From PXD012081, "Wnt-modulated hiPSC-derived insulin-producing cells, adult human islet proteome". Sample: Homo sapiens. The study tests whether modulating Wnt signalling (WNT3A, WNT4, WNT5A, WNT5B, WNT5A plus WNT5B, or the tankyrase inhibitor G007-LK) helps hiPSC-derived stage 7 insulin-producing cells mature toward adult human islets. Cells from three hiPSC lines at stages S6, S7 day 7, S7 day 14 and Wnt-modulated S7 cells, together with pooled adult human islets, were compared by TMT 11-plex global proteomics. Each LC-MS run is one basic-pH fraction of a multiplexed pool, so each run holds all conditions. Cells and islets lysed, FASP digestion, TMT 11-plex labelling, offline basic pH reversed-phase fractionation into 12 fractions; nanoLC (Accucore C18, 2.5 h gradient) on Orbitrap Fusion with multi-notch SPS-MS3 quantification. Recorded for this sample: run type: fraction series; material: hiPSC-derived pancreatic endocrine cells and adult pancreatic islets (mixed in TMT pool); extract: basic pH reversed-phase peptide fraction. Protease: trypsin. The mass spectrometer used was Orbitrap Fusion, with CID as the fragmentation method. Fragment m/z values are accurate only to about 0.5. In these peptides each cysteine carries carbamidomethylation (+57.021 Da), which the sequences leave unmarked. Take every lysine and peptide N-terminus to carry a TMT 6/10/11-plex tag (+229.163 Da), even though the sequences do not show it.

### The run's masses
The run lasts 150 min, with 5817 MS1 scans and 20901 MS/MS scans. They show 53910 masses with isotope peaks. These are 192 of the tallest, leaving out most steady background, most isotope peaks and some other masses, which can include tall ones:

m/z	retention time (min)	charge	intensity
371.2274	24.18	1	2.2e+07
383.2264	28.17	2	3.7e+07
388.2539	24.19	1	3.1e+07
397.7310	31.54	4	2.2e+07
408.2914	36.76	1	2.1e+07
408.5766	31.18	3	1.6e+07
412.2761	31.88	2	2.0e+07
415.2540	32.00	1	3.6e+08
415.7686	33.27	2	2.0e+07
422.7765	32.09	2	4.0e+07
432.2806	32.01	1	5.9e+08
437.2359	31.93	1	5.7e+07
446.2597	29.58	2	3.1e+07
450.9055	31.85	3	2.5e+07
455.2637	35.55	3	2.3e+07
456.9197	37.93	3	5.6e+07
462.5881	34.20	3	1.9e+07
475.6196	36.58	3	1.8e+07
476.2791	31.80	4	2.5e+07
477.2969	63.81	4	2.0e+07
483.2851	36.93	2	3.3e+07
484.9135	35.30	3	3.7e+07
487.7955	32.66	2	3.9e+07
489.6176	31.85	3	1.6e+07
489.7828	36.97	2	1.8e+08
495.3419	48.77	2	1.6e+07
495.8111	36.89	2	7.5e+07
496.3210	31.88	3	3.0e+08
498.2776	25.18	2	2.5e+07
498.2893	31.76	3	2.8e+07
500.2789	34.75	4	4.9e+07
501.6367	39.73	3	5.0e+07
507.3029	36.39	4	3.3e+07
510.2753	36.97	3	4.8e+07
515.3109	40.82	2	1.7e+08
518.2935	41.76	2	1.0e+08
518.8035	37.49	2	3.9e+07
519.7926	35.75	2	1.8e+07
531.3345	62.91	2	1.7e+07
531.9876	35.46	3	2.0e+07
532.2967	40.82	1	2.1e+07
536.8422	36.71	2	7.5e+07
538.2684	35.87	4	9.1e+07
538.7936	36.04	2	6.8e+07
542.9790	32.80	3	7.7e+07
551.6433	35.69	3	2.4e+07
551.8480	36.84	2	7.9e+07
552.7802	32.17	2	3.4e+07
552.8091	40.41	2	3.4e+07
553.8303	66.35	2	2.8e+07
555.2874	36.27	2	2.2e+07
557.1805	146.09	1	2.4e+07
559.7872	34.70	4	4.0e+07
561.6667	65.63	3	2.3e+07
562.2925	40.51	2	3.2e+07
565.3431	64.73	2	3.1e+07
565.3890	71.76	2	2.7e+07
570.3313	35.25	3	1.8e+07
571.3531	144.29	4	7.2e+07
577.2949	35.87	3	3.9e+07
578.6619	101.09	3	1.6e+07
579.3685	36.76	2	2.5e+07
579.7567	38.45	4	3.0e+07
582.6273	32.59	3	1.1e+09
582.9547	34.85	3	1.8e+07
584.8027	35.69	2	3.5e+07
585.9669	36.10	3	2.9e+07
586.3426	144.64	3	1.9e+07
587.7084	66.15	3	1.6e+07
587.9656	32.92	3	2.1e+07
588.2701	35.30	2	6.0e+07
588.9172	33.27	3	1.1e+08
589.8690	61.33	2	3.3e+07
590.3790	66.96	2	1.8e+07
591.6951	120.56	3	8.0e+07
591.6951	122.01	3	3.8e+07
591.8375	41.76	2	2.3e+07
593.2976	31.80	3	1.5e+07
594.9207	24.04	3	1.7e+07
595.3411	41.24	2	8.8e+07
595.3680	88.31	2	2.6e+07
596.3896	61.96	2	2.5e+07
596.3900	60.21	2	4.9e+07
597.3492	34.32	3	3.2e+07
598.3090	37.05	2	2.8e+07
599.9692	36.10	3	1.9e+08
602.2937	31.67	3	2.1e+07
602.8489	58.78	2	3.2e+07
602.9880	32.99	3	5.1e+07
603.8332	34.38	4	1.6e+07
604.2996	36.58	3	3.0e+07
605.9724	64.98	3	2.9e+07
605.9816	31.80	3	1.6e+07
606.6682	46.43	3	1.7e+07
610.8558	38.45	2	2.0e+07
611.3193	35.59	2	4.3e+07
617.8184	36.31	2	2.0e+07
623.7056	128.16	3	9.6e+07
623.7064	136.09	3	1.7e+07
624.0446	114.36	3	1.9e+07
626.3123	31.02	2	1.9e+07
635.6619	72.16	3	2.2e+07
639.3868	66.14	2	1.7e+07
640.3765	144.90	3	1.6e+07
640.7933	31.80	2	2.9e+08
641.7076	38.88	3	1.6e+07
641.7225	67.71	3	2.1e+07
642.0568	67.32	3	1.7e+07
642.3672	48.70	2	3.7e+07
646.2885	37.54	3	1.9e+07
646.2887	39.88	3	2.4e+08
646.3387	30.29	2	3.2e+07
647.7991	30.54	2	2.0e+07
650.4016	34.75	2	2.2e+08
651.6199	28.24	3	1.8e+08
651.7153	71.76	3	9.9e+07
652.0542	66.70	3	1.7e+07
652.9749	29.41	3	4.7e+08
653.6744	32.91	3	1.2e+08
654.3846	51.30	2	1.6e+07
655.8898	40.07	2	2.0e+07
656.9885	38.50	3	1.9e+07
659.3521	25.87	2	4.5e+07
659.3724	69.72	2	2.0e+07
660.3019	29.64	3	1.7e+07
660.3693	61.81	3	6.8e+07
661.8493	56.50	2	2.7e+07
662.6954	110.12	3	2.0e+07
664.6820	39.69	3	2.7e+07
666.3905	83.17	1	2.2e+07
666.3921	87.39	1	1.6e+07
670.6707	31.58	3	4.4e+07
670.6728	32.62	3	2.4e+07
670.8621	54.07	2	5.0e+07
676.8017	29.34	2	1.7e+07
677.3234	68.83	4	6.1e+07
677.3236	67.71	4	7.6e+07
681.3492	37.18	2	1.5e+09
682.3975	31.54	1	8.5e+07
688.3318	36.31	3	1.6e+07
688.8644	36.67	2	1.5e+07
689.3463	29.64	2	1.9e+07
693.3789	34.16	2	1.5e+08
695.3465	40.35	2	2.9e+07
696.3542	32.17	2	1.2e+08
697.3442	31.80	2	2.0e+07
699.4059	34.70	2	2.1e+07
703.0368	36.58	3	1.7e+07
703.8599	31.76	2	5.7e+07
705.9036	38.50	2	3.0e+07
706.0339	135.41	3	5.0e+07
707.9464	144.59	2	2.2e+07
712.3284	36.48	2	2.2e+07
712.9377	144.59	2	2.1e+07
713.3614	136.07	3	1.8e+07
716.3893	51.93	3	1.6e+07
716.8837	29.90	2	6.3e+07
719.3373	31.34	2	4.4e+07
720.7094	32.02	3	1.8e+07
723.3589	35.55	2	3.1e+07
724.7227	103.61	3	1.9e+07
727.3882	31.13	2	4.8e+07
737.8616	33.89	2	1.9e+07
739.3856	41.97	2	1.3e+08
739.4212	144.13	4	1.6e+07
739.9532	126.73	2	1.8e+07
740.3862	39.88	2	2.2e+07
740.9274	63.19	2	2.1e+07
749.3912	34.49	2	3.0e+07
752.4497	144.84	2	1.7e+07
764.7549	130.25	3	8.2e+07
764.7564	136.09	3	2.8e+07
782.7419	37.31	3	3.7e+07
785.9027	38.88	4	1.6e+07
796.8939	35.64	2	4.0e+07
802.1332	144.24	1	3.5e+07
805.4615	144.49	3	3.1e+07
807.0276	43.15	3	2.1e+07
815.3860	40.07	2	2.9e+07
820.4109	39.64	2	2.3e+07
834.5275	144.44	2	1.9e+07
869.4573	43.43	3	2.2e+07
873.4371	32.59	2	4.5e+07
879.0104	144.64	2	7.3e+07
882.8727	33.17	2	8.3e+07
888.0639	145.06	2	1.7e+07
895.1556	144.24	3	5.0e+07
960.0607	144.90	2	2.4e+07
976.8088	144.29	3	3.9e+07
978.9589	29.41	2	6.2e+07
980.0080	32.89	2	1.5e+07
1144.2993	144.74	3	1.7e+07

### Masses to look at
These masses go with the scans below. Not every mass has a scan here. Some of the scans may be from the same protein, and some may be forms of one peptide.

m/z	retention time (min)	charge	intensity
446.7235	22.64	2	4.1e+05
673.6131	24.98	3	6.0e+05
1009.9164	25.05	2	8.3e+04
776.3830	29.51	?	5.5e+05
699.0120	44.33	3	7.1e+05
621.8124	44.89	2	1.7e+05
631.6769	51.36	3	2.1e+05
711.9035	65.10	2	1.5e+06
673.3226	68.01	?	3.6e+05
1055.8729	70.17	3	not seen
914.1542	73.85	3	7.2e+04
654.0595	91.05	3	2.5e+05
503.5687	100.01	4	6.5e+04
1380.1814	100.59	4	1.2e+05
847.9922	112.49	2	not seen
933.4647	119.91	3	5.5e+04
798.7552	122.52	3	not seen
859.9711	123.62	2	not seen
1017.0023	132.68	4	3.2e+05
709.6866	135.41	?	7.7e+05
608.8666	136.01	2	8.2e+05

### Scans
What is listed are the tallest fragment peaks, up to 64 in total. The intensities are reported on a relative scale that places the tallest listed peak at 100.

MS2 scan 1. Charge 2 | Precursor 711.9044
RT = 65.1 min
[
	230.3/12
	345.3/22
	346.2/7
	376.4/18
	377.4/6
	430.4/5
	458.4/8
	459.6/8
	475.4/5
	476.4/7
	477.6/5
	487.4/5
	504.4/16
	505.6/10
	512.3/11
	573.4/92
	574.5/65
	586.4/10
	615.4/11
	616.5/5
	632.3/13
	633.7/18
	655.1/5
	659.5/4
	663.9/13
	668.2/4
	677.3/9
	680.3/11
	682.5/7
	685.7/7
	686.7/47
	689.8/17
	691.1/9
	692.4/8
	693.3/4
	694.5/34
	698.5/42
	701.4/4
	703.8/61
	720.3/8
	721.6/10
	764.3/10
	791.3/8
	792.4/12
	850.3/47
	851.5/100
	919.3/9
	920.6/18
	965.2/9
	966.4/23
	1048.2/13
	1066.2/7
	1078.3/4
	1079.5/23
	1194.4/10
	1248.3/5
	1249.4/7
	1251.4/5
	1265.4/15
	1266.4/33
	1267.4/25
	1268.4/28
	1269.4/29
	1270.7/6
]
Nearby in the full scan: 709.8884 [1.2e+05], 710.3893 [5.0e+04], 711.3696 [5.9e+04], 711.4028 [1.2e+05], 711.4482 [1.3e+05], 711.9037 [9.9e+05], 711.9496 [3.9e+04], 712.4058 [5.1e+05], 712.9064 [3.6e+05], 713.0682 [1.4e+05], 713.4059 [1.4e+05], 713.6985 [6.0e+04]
Leading candidate: DLDFAQQK, probability 0.99
Protein: SURP and G-patch domain-containing protein 2 (SUGP2, Q8IX01)
Assignments: 345.3 b1, 376.4 y1, 377.4 y1 isotope, 430.4 a2, 458.4 b2, 487.4 y2-NH3, 504.4 y2, 573.4 b3, 615.4 y3-NH3, 616.5 y3-NH3 isotope, 632.3 y3, 703.8 precursor-NH3++, 720.3 b4

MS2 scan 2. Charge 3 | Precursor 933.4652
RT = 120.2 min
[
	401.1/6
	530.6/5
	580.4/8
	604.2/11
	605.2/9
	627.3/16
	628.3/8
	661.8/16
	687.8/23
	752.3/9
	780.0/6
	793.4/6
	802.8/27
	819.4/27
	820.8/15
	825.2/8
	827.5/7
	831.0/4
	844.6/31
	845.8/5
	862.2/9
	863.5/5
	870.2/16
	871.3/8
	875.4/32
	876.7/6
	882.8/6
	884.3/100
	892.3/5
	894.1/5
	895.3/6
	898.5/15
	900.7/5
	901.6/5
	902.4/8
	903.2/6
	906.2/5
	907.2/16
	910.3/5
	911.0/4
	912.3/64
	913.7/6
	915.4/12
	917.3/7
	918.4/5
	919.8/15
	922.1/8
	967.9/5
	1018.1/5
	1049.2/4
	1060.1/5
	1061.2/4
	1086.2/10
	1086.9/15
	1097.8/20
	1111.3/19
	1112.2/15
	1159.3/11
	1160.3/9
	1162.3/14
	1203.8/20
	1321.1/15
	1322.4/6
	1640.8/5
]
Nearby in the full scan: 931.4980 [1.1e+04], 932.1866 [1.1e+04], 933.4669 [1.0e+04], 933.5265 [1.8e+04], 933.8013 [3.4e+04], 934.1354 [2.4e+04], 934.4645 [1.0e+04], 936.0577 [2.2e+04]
Leading candidate: YPDRWIVPGGGMEPEEEPGGAAVR, probability 0.90
Protein: Diphosphoinositol polyphosphate phosphohydrolase 3-alpha (NUDT10, Q8NFP7) (or a close relative)
Assignments: 530.6 b6++, 580.4 b7++, 627.3 y7, 628.3 y7 isotope, 780.0 b12++, 802.8 y23+++, 820.8 y17++, 844.6 b13++, 870.2 y18++, 884.3 b14-NH3++ or b14-H2O++, 917.3 y19-H2O++, 1086.9 b17++, 1097.8 y21++, 1111.3 y11, 1112.2 y11 isotope, 1159.3 b7, 1160.3 b7 isotope, 1203.8 y23++

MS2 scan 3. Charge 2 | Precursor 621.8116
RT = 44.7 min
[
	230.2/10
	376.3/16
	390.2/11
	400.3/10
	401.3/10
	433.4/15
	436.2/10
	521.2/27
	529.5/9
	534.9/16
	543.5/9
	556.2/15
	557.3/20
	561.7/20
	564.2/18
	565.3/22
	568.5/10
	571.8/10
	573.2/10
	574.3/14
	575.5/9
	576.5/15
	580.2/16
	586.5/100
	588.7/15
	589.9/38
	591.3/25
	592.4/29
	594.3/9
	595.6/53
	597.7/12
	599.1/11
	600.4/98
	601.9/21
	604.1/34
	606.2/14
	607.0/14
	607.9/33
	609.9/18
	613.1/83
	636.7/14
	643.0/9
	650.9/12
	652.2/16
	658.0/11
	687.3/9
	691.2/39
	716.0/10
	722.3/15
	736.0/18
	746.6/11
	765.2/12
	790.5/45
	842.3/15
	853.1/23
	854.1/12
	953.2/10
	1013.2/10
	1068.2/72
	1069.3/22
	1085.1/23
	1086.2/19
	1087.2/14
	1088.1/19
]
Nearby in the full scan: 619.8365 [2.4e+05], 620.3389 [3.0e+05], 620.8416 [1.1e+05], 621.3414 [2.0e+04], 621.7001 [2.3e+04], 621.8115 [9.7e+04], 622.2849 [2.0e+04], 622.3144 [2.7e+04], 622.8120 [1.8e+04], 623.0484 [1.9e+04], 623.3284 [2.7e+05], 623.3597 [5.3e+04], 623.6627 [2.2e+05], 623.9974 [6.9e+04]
Leading candidate: CMAVVYDR, probability 0.99
Protein: C-Jun-amino-terminal kinase-interacting protein 3 (MAPK8IP3, Q9UPT6)
Assignments: 390.2 b1, 521.2 b2, 564.2 a3, 592.4 b3, 613.1 precursor-H2O++, 691.2 b4, 722.3 y6, 790.5 b5, 953.2 b6, 1068.2 b7, 1069.3 b7 isotope

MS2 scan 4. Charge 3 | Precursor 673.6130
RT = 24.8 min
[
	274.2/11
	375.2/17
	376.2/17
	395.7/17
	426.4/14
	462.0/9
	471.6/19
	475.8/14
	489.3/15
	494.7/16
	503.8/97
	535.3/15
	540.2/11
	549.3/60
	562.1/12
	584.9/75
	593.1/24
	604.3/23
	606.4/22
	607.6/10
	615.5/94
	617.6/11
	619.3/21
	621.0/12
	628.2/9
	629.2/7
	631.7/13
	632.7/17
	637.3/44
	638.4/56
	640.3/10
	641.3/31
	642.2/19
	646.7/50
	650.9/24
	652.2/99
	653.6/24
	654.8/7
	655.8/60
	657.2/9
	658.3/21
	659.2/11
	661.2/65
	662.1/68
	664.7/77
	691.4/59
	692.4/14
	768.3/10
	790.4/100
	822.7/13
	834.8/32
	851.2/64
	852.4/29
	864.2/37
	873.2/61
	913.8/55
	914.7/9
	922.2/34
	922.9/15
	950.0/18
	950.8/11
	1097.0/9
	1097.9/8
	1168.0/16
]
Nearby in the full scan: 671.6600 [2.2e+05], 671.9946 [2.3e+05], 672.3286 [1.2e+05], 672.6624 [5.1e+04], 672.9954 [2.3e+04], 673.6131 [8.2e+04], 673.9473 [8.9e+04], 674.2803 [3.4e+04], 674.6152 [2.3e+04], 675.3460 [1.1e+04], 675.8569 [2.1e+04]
Leading candidate: GDCVECM[+15.9949]ACSDNTVR, probability 0.99
Protein: Mannose-6-phosphate isomerase (MPI, P34949)
Assignments: 274.2 y2, 375.2 y3, 426.4 y7++, 462.0 y8++, 489.3 y4, 535.3 y9++, 540.2 b7-H2O++, 549.3 b7++, 562.1 b3, 584.9 b8++, 604.3 y5, 615.5 y10++, 655.8 b9-H2O++, 661.2 b4, 664.7 b9++, 691.4 y6, 692.4 y6 isotope, 790.4 b5, 822.7 b12++, 851.2 y7, 864.2 b13-H2O++, 873.2 b13++, 913.8 b14-H2O++, 922.2 y8

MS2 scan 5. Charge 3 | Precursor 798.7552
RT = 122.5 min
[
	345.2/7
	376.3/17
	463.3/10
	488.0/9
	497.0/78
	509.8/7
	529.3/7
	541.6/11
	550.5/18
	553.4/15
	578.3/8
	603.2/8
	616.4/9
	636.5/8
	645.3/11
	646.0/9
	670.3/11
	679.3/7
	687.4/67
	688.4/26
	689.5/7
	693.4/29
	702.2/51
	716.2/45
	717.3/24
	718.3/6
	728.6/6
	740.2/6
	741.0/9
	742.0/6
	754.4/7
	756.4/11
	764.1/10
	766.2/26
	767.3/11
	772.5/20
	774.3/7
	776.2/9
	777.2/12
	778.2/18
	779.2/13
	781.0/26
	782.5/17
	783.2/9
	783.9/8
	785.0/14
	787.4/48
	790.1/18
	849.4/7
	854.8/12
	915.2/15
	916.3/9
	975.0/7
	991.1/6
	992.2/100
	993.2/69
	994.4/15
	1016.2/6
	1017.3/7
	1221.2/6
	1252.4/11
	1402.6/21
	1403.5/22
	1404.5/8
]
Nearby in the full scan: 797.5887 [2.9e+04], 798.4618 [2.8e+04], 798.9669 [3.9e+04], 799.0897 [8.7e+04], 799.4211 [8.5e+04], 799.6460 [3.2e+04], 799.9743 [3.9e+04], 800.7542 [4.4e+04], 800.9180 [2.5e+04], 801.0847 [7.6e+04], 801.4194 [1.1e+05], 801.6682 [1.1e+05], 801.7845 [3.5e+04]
Leading candidate: VSLSAPMTTN[+0.9840]GLPESTDSK, probability 0.85
Protein: Serine/threonine-protein phosphatase 4 regulatory subunit 2 (PPP4R2, Q9NY27)
Assignments: 376.3 y1, 463.3 y2, 497.0 y7++, 529.3 b3, 550.5 b9-H2O++, 553.4 y8++, 578.3 y3, 616.4 b4, 645.3 b11++, 679.3 y4, 687.4 b5, 688.4 b5 isotope, 702.2 b12++, 740.2 y12++, 756.4 a6, 766.2 y5, 767.3 y5 isotope, 849.4 b15-H2O++, 854.8 y14++, 915.2 b7, 916.3 b7 isotope, 992.2 y7, 993.2 y7 isotope, 1016.2 b8, 1402.6 b12, 1403.5 b12 isotope

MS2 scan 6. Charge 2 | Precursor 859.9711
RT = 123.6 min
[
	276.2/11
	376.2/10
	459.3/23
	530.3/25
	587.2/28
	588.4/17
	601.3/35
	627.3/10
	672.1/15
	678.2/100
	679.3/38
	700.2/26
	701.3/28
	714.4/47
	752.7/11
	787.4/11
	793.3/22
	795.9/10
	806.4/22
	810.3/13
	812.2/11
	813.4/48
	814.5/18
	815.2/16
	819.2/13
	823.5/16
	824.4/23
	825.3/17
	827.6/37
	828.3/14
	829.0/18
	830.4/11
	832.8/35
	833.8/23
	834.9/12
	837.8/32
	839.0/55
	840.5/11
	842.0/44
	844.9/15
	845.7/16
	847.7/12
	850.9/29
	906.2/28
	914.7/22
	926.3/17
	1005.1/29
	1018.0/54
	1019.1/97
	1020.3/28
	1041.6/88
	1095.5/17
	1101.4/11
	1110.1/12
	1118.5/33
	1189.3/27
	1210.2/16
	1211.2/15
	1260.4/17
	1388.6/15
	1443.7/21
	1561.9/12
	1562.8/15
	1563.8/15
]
Leading candidate: TQAALVLDCLETR, probability 0.99
Protein: Formimidoyltransferase-cyclodeaminase (FTCD, O95954)
Assignments: 276.2 y2, 459.3 b2, 530.3 b3, 601.3 b4, 678.2 y5, 679.3 y5 isotope, 714.4 b5, 793.3 y6, 813.4 b6, 814.5 b6 isotope, 850.9 precursor-H2O++, 906.2 y7, 1041.6 b8, 1101.4 y9-NH3, 1118.5 y9, 1189.3 y10, 1260.4 y11, 1388.6 y12, 1443.7 b11

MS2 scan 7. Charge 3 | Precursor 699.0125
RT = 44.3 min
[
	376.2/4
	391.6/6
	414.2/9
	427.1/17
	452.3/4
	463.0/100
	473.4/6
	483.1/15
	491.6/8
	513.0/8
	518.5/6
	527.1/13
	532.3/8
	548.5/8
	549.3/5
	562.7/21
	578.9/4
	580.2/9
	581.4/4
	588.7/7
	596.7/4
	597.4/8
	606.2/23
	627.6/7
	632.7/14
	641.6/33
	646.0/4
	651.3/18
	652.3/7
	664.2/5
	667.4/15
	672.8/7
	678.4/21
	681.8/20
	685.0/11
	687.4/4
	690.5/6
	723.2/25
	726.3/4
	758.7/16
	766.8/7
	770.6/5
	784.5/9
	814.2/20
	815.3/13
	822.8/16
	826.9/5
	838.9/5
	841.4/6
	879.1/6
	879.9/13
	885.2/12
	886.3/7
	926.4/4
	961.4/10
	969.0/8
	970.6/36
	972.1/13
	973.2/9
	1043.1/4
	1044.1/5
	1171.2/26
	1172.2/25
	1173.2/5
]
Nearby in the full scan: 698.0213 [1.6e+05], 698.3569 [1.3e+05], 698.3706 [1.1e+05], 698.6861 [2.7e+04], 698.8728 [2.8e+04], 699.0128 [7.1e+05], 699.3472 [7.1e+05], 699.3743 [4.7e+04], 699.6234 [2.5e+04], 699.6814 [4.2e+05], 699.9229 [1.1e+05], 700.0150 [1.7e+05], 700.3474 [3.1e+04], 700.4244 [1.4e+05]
Leading candidate: YRPYDGAASAYAQNYR, probability 0.99
Protein: Protein transport protein Sec16A (SEC16A, O15027)
Assignments: 463.0 b5++, 580.2 y4, 606.2 b9++, 641.6 b10++, 651.3 y5, 652.3 y5 isotope, 723.2 b11++, 758.7 b12++, 814.2 y6, 815.3 y6 isotope, 822.8 b13++, 885.2 y7, 886.3 y7 isotope, 961.4 b15++, 972.1 y8, 973.2 y8 isotope, 1171.2 y11

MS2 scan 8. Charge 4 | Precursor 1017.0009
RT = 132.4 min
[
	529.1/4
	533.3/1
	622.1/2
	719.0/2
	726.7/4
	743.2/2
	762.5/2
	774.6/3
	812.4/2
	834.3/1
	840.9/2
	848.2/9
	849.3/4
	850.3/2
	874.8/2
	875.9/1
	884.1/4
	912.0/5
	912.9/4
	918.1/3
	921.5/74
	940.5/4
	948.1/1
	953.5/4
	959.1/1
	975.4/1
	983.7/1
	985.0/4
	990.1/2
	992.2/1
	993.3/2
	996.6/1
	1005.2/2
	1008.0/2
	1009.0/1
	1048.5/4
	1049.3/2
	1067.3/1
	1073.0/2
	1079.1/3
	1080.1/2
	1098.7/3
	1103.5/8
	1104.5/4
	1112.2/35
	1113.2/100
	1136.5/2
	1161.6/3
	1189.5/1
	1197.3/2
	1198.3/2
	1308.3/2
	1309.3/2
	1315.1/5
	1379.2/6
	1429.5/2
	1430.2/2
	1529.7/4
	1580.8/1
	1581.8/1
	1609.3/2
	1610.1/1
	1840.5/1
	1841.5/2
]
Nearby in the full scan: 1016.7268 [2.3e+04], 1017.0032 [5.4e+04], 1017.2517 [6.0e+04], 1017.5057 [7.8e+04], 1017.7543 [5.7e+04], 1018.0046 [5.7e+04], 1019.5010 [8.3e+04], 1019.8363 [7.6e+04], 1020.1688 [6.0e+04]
Leading candidate: AFPQLGGRPGPEGEGSLESQPPPLQTQACPESSCLR isolated at M+1, probability 0.55; AFPQLGGRPGPEGEGSLESQPPPLQ[+0.9840]TQACPESSCLR, probability 0.10; AFPQLGGRPGPEGEGSLESQPPPLQTQ[+0.9840]ACPESSCLR, probability 0.05; AFPQLGGRPGPEGEGSLESQ[+0.9840]PPPLQTQACPESSCLR, probability 0.05
Protein: Protein HEXIM1 (HEXIM1, O94992), if the peptide is right
Assignments (best match): 622.1 y5, 848.2 y7, 849.3 y7 isotope, 940.5 b17++, 985.0 y17++, 990.1 y8-H2O, 1005.2 b18++, 1048.5 b19++, 1079.1 y9, 1080.1 y9 isotope, 1103.5 b20-H2O++, 1112.2 b20++, 1308.3 y11, 1309.3 y11 isotope

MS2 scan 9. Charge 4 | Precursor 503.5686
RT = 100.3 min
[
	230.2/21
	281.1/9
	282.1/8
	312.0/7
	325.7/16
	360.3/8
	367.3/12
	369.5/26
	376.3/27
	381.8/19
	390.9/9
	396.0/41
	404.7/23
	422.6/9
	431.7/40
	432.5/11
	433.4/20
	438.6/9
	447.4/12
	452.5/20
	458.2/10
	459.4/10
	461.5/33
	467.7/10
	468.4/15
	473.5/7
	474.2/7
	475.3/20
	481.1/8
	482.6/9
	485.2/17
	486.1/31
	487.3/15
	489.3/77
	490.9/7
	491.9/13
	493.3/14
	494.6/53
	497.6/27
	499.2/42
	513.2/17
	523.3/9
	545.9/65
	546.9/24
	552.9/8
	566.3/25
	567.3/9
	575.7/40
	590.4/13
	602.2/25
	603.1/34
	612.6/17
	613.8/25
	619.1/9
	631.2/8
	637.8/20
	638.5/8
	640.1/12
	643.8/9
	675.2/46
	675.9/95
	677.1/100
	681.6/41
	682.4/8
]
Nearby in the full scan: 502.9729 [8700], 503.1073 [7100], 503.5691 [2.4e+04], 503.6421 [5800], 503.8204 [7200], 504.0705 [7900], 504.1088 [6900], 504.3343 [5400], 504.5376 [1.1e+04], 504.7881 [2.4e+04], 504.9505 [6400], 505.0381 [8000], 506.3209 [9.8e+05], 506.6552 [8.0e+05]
Leading candidate: LGIHSALLDEKK, probability 0.99
Protein: Glutaredoxin-related protein 5, mitochondrial (GLRX5, Q86SX6)
Assignments: 376.3 y1, 404.7 b6++, 461.5 b7++, 489.3 y4++, 499.2 precursor-H2O++++, 513.2 b3, 575.7 b9++, 637.8 y7++, 640.1 b10++, 681.6 y8++

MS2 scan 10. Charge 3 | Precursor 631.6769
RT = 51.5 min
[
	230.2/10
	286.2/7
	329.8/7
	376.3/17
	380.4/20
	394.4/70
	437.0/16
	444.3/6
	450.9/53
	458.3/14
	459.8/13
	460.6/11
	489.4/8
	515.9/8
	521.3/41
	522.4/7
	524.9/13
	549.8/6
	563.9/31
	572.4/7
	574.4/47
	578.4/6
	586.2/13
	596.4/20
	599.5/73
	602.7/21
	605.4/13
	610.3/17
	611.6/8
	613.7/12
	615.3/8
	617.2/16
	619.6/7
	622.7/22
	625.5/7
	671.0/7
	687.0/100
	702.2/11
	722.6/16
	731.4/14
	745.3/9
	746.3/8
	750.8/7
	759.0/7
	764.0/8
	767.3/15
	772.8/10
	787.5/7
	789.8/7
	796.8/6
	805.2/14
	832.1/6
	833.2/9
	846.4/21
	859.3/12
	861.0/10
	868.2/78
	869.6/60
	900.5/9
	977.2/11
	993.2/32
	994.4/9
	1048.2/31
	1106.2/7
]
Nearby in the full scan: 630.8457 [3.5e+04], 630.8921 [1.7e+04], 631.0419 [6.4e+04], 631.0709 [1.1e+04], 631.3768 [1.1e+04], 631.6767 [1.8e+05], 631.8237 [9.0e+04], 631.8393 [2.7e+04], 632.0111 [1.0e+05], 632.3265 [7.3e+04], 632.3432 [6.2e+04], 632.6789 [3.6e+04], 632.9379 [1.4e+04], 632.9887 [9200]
Leading candidate: AKELPEMDATSSR, probability 0.99
Protein: C-Jun-amino-terminal kinase-interacting protein 3 (MAPK8IP3, Q9UPT6)
Assignments: 329.8 b2++, 394.4 b3++, 450.9 b4++, 521.3 y5, 522.4 y5 isotope, 563.9 b6++, 687.0 b8++, 722.6 b9++, 764.0 b10-H2O++, 767.3 y7, 772.8 b10++, 787.5 b3, 796.8 y12++, 900.5 b4, 993.2 y9, 994.4 y9 isotope

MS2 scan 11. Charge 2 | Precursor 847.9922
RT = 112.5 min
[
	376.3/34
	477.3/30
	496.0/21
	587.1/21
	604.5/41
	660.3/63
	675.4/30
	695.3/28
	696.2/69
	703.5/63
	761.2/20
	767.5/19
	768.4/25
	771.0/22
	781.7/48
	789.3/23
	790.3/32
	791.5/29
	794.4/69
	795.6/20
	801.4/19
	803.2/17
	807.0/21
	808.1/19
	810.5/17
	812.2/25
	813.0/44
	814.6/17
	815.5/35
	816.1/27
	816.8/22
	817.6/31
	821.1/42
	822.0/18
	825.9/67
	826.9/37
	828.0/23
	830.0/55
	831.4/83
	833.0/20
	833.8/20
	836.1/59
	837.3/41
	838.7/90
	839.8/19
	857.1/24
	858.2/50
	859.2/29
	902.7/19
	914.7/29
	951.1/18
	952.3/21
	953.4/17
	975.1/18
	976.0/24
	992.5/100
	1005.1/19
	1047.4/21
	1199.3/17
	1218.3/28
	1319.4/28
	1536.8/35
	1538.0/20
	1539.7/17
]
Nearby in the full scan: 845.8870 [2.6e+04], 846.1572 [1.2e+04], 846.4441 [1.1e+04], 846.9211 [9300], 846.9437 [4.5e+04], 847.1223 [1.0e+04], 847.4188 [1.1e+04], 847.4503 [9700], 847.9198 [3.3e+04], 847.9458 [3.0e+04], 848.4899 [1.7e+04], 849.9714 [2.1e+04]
Leading candidate: LFNVPTTTDTK, probability 0.40
Protein: Transmembrane emp24 domain-containing protein 6 (TMED6, Q8WW62), if the peptide is right
Assignments: 376.3 y1, 477.3 y2, 604.5 b3, 675.4 y4-H2O or a4, 703.5 b4, 794.4 y5, 838.7 precursor-H2O++, 992.5 y7

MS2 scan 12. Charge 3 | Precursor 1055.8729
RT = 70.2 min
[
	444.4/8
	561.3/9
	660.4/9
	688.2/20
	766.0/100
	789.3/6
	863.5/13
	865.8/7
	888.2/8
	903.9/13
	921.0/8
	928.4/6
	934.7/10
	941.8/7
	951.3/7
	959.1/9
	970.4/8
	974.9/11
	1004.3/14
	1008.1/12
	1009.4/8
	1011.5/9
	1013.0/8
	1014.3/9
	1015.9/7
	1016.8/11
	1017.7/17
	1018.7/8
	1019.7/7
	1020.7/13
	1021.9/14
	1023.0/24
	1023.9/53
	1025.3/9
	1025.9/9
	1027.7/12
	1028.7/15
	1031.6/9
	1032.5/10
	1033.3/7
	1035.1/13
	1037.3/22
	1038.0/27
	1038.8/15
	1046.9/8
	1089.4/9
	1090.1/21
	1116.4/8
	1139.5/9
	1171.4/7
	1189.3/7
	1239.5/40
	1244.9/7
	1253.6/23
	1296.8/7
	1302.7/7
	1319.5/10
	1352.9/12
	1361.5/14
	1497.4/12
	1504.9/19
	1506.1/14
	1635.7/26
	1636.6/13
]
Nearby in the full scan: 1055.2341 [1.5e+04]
Leading candidate: VDEDSAEDTQSNDGKEVVEVGQK, probability 0.99
Protein: STE20-like serine/threonine-protein kinase (SLK, Q9H2G2)
Assignments: 561.3 y3, 660.4 y4, 688.2 b4, 766.0 y10++, 789.3 y5, 970.4 y7-NH3, 1025.3 b15++, 1090.1 b16++, 1116.4 y8, 1139.5 b17++, 1189.3 b18++, 1239.5 y19++, 1253.6 b19++, 1319.5 b10, 1361.5 y21++, 1635.7 b13, 1636.6 b13 isotope

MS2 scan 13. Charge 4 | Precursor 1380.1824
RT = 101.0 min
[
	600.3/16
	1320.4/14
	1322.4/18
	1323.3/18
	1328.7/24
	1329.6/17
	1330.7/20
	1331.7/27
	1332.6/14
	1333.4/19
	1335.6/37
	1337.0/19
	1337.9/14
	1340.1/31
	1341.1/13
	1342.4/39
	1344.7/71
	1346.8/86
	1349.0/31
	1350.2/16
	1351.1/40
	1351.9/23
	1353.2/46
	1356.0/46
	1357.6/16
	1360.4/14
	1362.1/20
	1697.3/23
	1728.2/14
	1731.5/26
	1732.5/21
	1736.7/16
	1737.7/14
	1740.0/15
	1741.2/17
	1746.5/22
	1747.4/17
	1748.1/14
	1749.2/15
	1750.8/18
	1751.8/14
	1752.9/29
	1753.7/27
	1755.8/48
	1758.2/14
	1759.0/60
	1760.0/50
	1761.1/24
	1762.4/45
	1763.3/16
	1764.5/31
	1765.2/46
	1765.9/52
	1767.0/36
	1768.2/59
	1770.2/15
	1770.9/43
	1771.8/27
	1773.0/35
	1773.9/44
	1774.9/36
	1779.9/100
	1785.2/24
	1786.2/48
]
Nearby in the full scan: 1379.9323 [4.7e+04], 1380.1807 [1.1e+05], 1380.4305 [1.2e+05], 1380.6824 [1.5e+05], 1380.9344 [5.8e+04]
Leading candidate: no peptide assigned

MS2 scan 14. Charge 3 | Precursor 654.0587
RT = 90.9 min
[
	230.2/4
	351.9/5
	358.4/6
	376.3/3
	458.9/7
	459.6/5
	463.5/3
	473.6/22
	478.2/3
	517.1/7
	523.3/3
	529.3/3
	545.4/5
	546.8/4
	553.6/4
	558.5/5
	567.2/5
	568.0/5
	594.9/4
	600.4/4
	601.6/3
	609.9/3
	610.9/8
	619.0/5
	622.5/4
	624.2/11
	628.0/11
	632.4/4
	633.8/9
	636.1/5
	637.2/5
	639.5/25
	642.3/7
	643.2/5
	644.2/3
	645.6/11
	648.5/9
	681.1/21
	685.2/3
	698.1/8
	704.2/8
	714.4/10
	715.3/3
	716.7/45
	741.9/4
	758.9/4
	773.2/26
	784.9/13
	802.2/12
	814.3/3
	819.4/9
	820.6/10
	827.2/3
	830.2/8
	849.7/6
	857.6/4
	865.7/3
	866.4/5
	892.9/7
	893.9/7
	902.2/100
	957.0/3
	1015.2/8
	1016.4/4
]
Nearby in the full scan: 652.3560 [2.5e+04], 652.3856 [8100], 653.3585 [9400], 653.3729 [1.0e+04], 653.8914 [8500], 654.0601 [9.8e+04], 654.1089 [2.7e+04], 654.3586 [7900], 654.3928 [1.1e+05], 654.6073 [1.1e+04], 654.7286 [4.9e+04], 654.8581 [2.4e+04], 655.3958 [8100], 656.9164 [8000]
Leading candidate: QKTESTLNALLQR, probability 0.99
Protein: Neuronal pentraxin-2 (NPTX2, P47972)
Assignments: 473.6 b4++, 529.3 y4, 600.4 y5, 624.2 b7++, 648.5 precursor-H2O+++, 681.1 b8++, 714.4 y6, 715.3 y6 isotope, 716.7 b9++, 773.2 b10++, 802.2 y12++, 820.6 b11-H2O++

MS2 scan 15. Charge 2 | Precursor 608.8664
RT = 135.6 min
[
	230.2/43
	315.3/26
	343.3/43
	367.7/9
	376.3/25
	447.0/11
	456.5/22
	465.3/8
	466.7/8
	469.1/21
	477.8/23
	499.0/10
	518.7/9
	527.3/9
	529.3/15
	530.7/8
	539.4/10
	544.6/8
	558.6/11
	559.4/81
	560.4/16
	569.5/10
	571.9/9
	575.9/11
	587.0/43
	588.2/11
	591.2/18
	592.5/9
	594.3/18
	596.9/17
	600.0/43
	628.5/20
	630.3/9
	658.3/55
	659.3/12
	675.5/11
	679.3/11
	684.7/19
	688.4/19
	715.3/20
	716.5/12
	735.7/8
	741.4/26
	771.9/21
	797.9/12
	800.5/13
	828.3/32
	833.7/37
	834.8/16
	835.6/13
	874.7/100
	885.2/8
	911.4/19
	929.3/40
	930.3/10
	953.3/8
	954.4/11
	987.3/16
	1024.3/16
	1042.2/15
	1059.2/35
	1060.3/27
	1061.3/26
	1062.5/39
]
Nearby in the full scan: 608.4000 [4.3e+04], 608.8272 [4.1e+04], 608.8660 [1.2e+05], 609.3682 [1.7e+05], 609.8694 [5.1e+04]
Leading candidate: IWEGLTLR, probability 0.99
Protein: Mesoderm-specific transcript homolog protein (MEST, Q5EB52)
Assignments: 315.3 a1, 343.3 b1, 529.3 b2, 559.4 y5, 560.4 y5 isotope, 600.0 precursor-H2O++, 630.3 a3, 658.3 b3, 659.3 b3 isotope, 688.4 y6, 715.3 b4, 828.3 b5, 874.7 y7, 911.4 b6-H2O, 929.3 b6, 930.3 b6 isotope

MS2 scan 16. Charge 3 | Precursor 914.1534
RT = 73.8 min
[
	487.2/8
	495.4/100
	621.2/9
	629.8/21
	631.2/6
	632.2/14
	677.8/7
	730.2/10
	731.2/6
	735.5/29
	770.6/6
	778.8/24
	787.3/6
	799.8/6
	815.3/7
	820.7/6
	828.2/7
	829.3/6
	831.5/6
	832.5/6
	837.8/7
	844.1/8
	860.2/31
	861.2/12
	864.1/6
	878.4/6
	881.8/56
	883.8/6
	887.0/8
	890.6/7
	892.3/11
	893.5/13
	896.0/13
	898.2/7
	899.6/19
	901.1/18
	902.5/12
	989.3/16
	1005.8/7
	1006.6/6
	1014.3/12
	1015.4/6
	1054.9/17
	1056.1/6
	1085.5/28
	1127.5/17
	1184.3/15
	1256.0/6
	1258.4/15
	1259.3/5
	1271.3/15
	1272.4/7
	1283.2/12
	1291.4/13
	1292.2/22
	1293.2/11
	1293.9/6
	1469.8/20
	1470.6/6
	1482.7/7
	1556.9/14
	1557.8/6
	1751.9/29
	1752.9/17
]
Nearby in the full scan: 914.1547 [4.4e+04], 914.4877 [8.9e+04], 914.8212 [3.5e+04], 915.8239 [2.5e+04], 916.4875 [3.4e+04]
Leading candidate: AGEGSVGGGLAVSPNPGDKPMTQR, probability 0.99
Protein: Membrane protein FAM174A (FAM174A, Q8TBP5)
Assignments: 487.2 b3, 495.4 y6++, 629.8 y9++, 631.2 b5, 632.2 y5, 730.2 b6, 731.2 b6 isotope, 735.5 y11++, 778.8 y12++, 787.3 b7, 828.2 y13++, 844.1 b8, 864.1 y14++, 901.1 b9, 989.3 y6, 1005.8 y18++, 1014.3 b10, 1015.4 b10 isotope, 1054.9 b19++, 1085.5 b11, 1127.5 y21++, 1184.3 b12, 1258.4 y9, 1259.3 y9 isotope, 1271.3 b13, 1272.4 b13 isotope, 1469.8 y11, 1470.6 y11 isotope, 1482.7 b15, 1751.9 b18, 1752.9 b18 isotope

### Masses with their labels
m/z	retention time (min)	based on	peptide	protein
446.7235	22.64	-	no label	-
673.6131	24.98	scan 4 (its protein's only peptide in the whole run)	GDCVECM[+15.9949]ACSDNTVR	MPI (rests on one peptide)
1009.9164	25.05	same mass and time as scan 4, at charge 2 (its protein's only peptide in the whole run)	GDCVECM[+15.9949]ACSDNTVR	MPI (rests on one peptide)
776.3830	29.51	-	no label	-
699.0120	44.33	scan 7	YRPYDGAASAYAQNYR	SEC16A
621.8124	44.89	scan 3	CMAVVYDR	MAPK8IP3
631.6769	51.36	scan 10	AKELPEMDATSSR	MAPK8IP3
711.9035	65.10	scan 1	DLDFAQQK	SUGP2
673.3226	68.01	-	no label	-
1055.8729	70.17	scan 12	VDEDSAEDTQSNDGKEVVEVGQK	SLK
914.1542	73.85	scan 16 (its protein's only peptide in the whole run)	AGEGSVGGGLAVSPNPGDKPMTQR	FAM174A (rests on one peptide)
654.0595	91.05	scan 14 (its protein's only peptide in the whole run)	QKTESTLNALLQR	NPTX2 (rests on one peptide)
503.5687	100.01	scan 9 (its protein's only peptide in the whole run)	LGIHSALLDEKK	GLRX5 (rests on one peptide)
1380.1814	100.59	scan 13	no label	-
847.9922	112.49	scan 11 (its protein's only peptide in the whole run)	LFNVPTTTDTK (only a guess)	TMED6, if the peptide is right (rests on one peptide)
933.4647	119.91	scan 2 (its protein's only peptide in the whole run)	YPDRWIVPGGGMEPEEEPGGAAVR	NUDT10 (or a close relative) (rests on one peptide)
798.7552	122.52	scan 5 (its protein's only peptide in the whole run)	VSLSAPMTTN[+0.9840]GLPESTDSK	PPP4R2 (rests on one peptide)
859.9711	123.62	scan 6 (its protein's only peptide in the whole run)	TQAALVLDCLETR	FTCD (rests on one peptide)
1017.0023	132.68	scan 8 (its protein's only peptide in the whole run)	AFPQLGGRPGPEGEGSLESQPPPLQTQACPESSCLR isolated at M+1 (uncertain)	HEXIM1, if the peptide is right (rests on one peptide)
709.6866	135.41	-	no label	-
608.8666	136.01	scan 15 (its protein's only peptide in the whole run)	IWEGLTLR	MEST (rests on one peptide)

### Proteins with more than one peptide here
- Scans 3 and 10: 2 peptides of C-Jun-amino-terminal kinase-interacting protein 3 (MAPK8IP3, Q9UPT6). These scans cover residues 760-772 and 1051-1058 of its 1336 residues.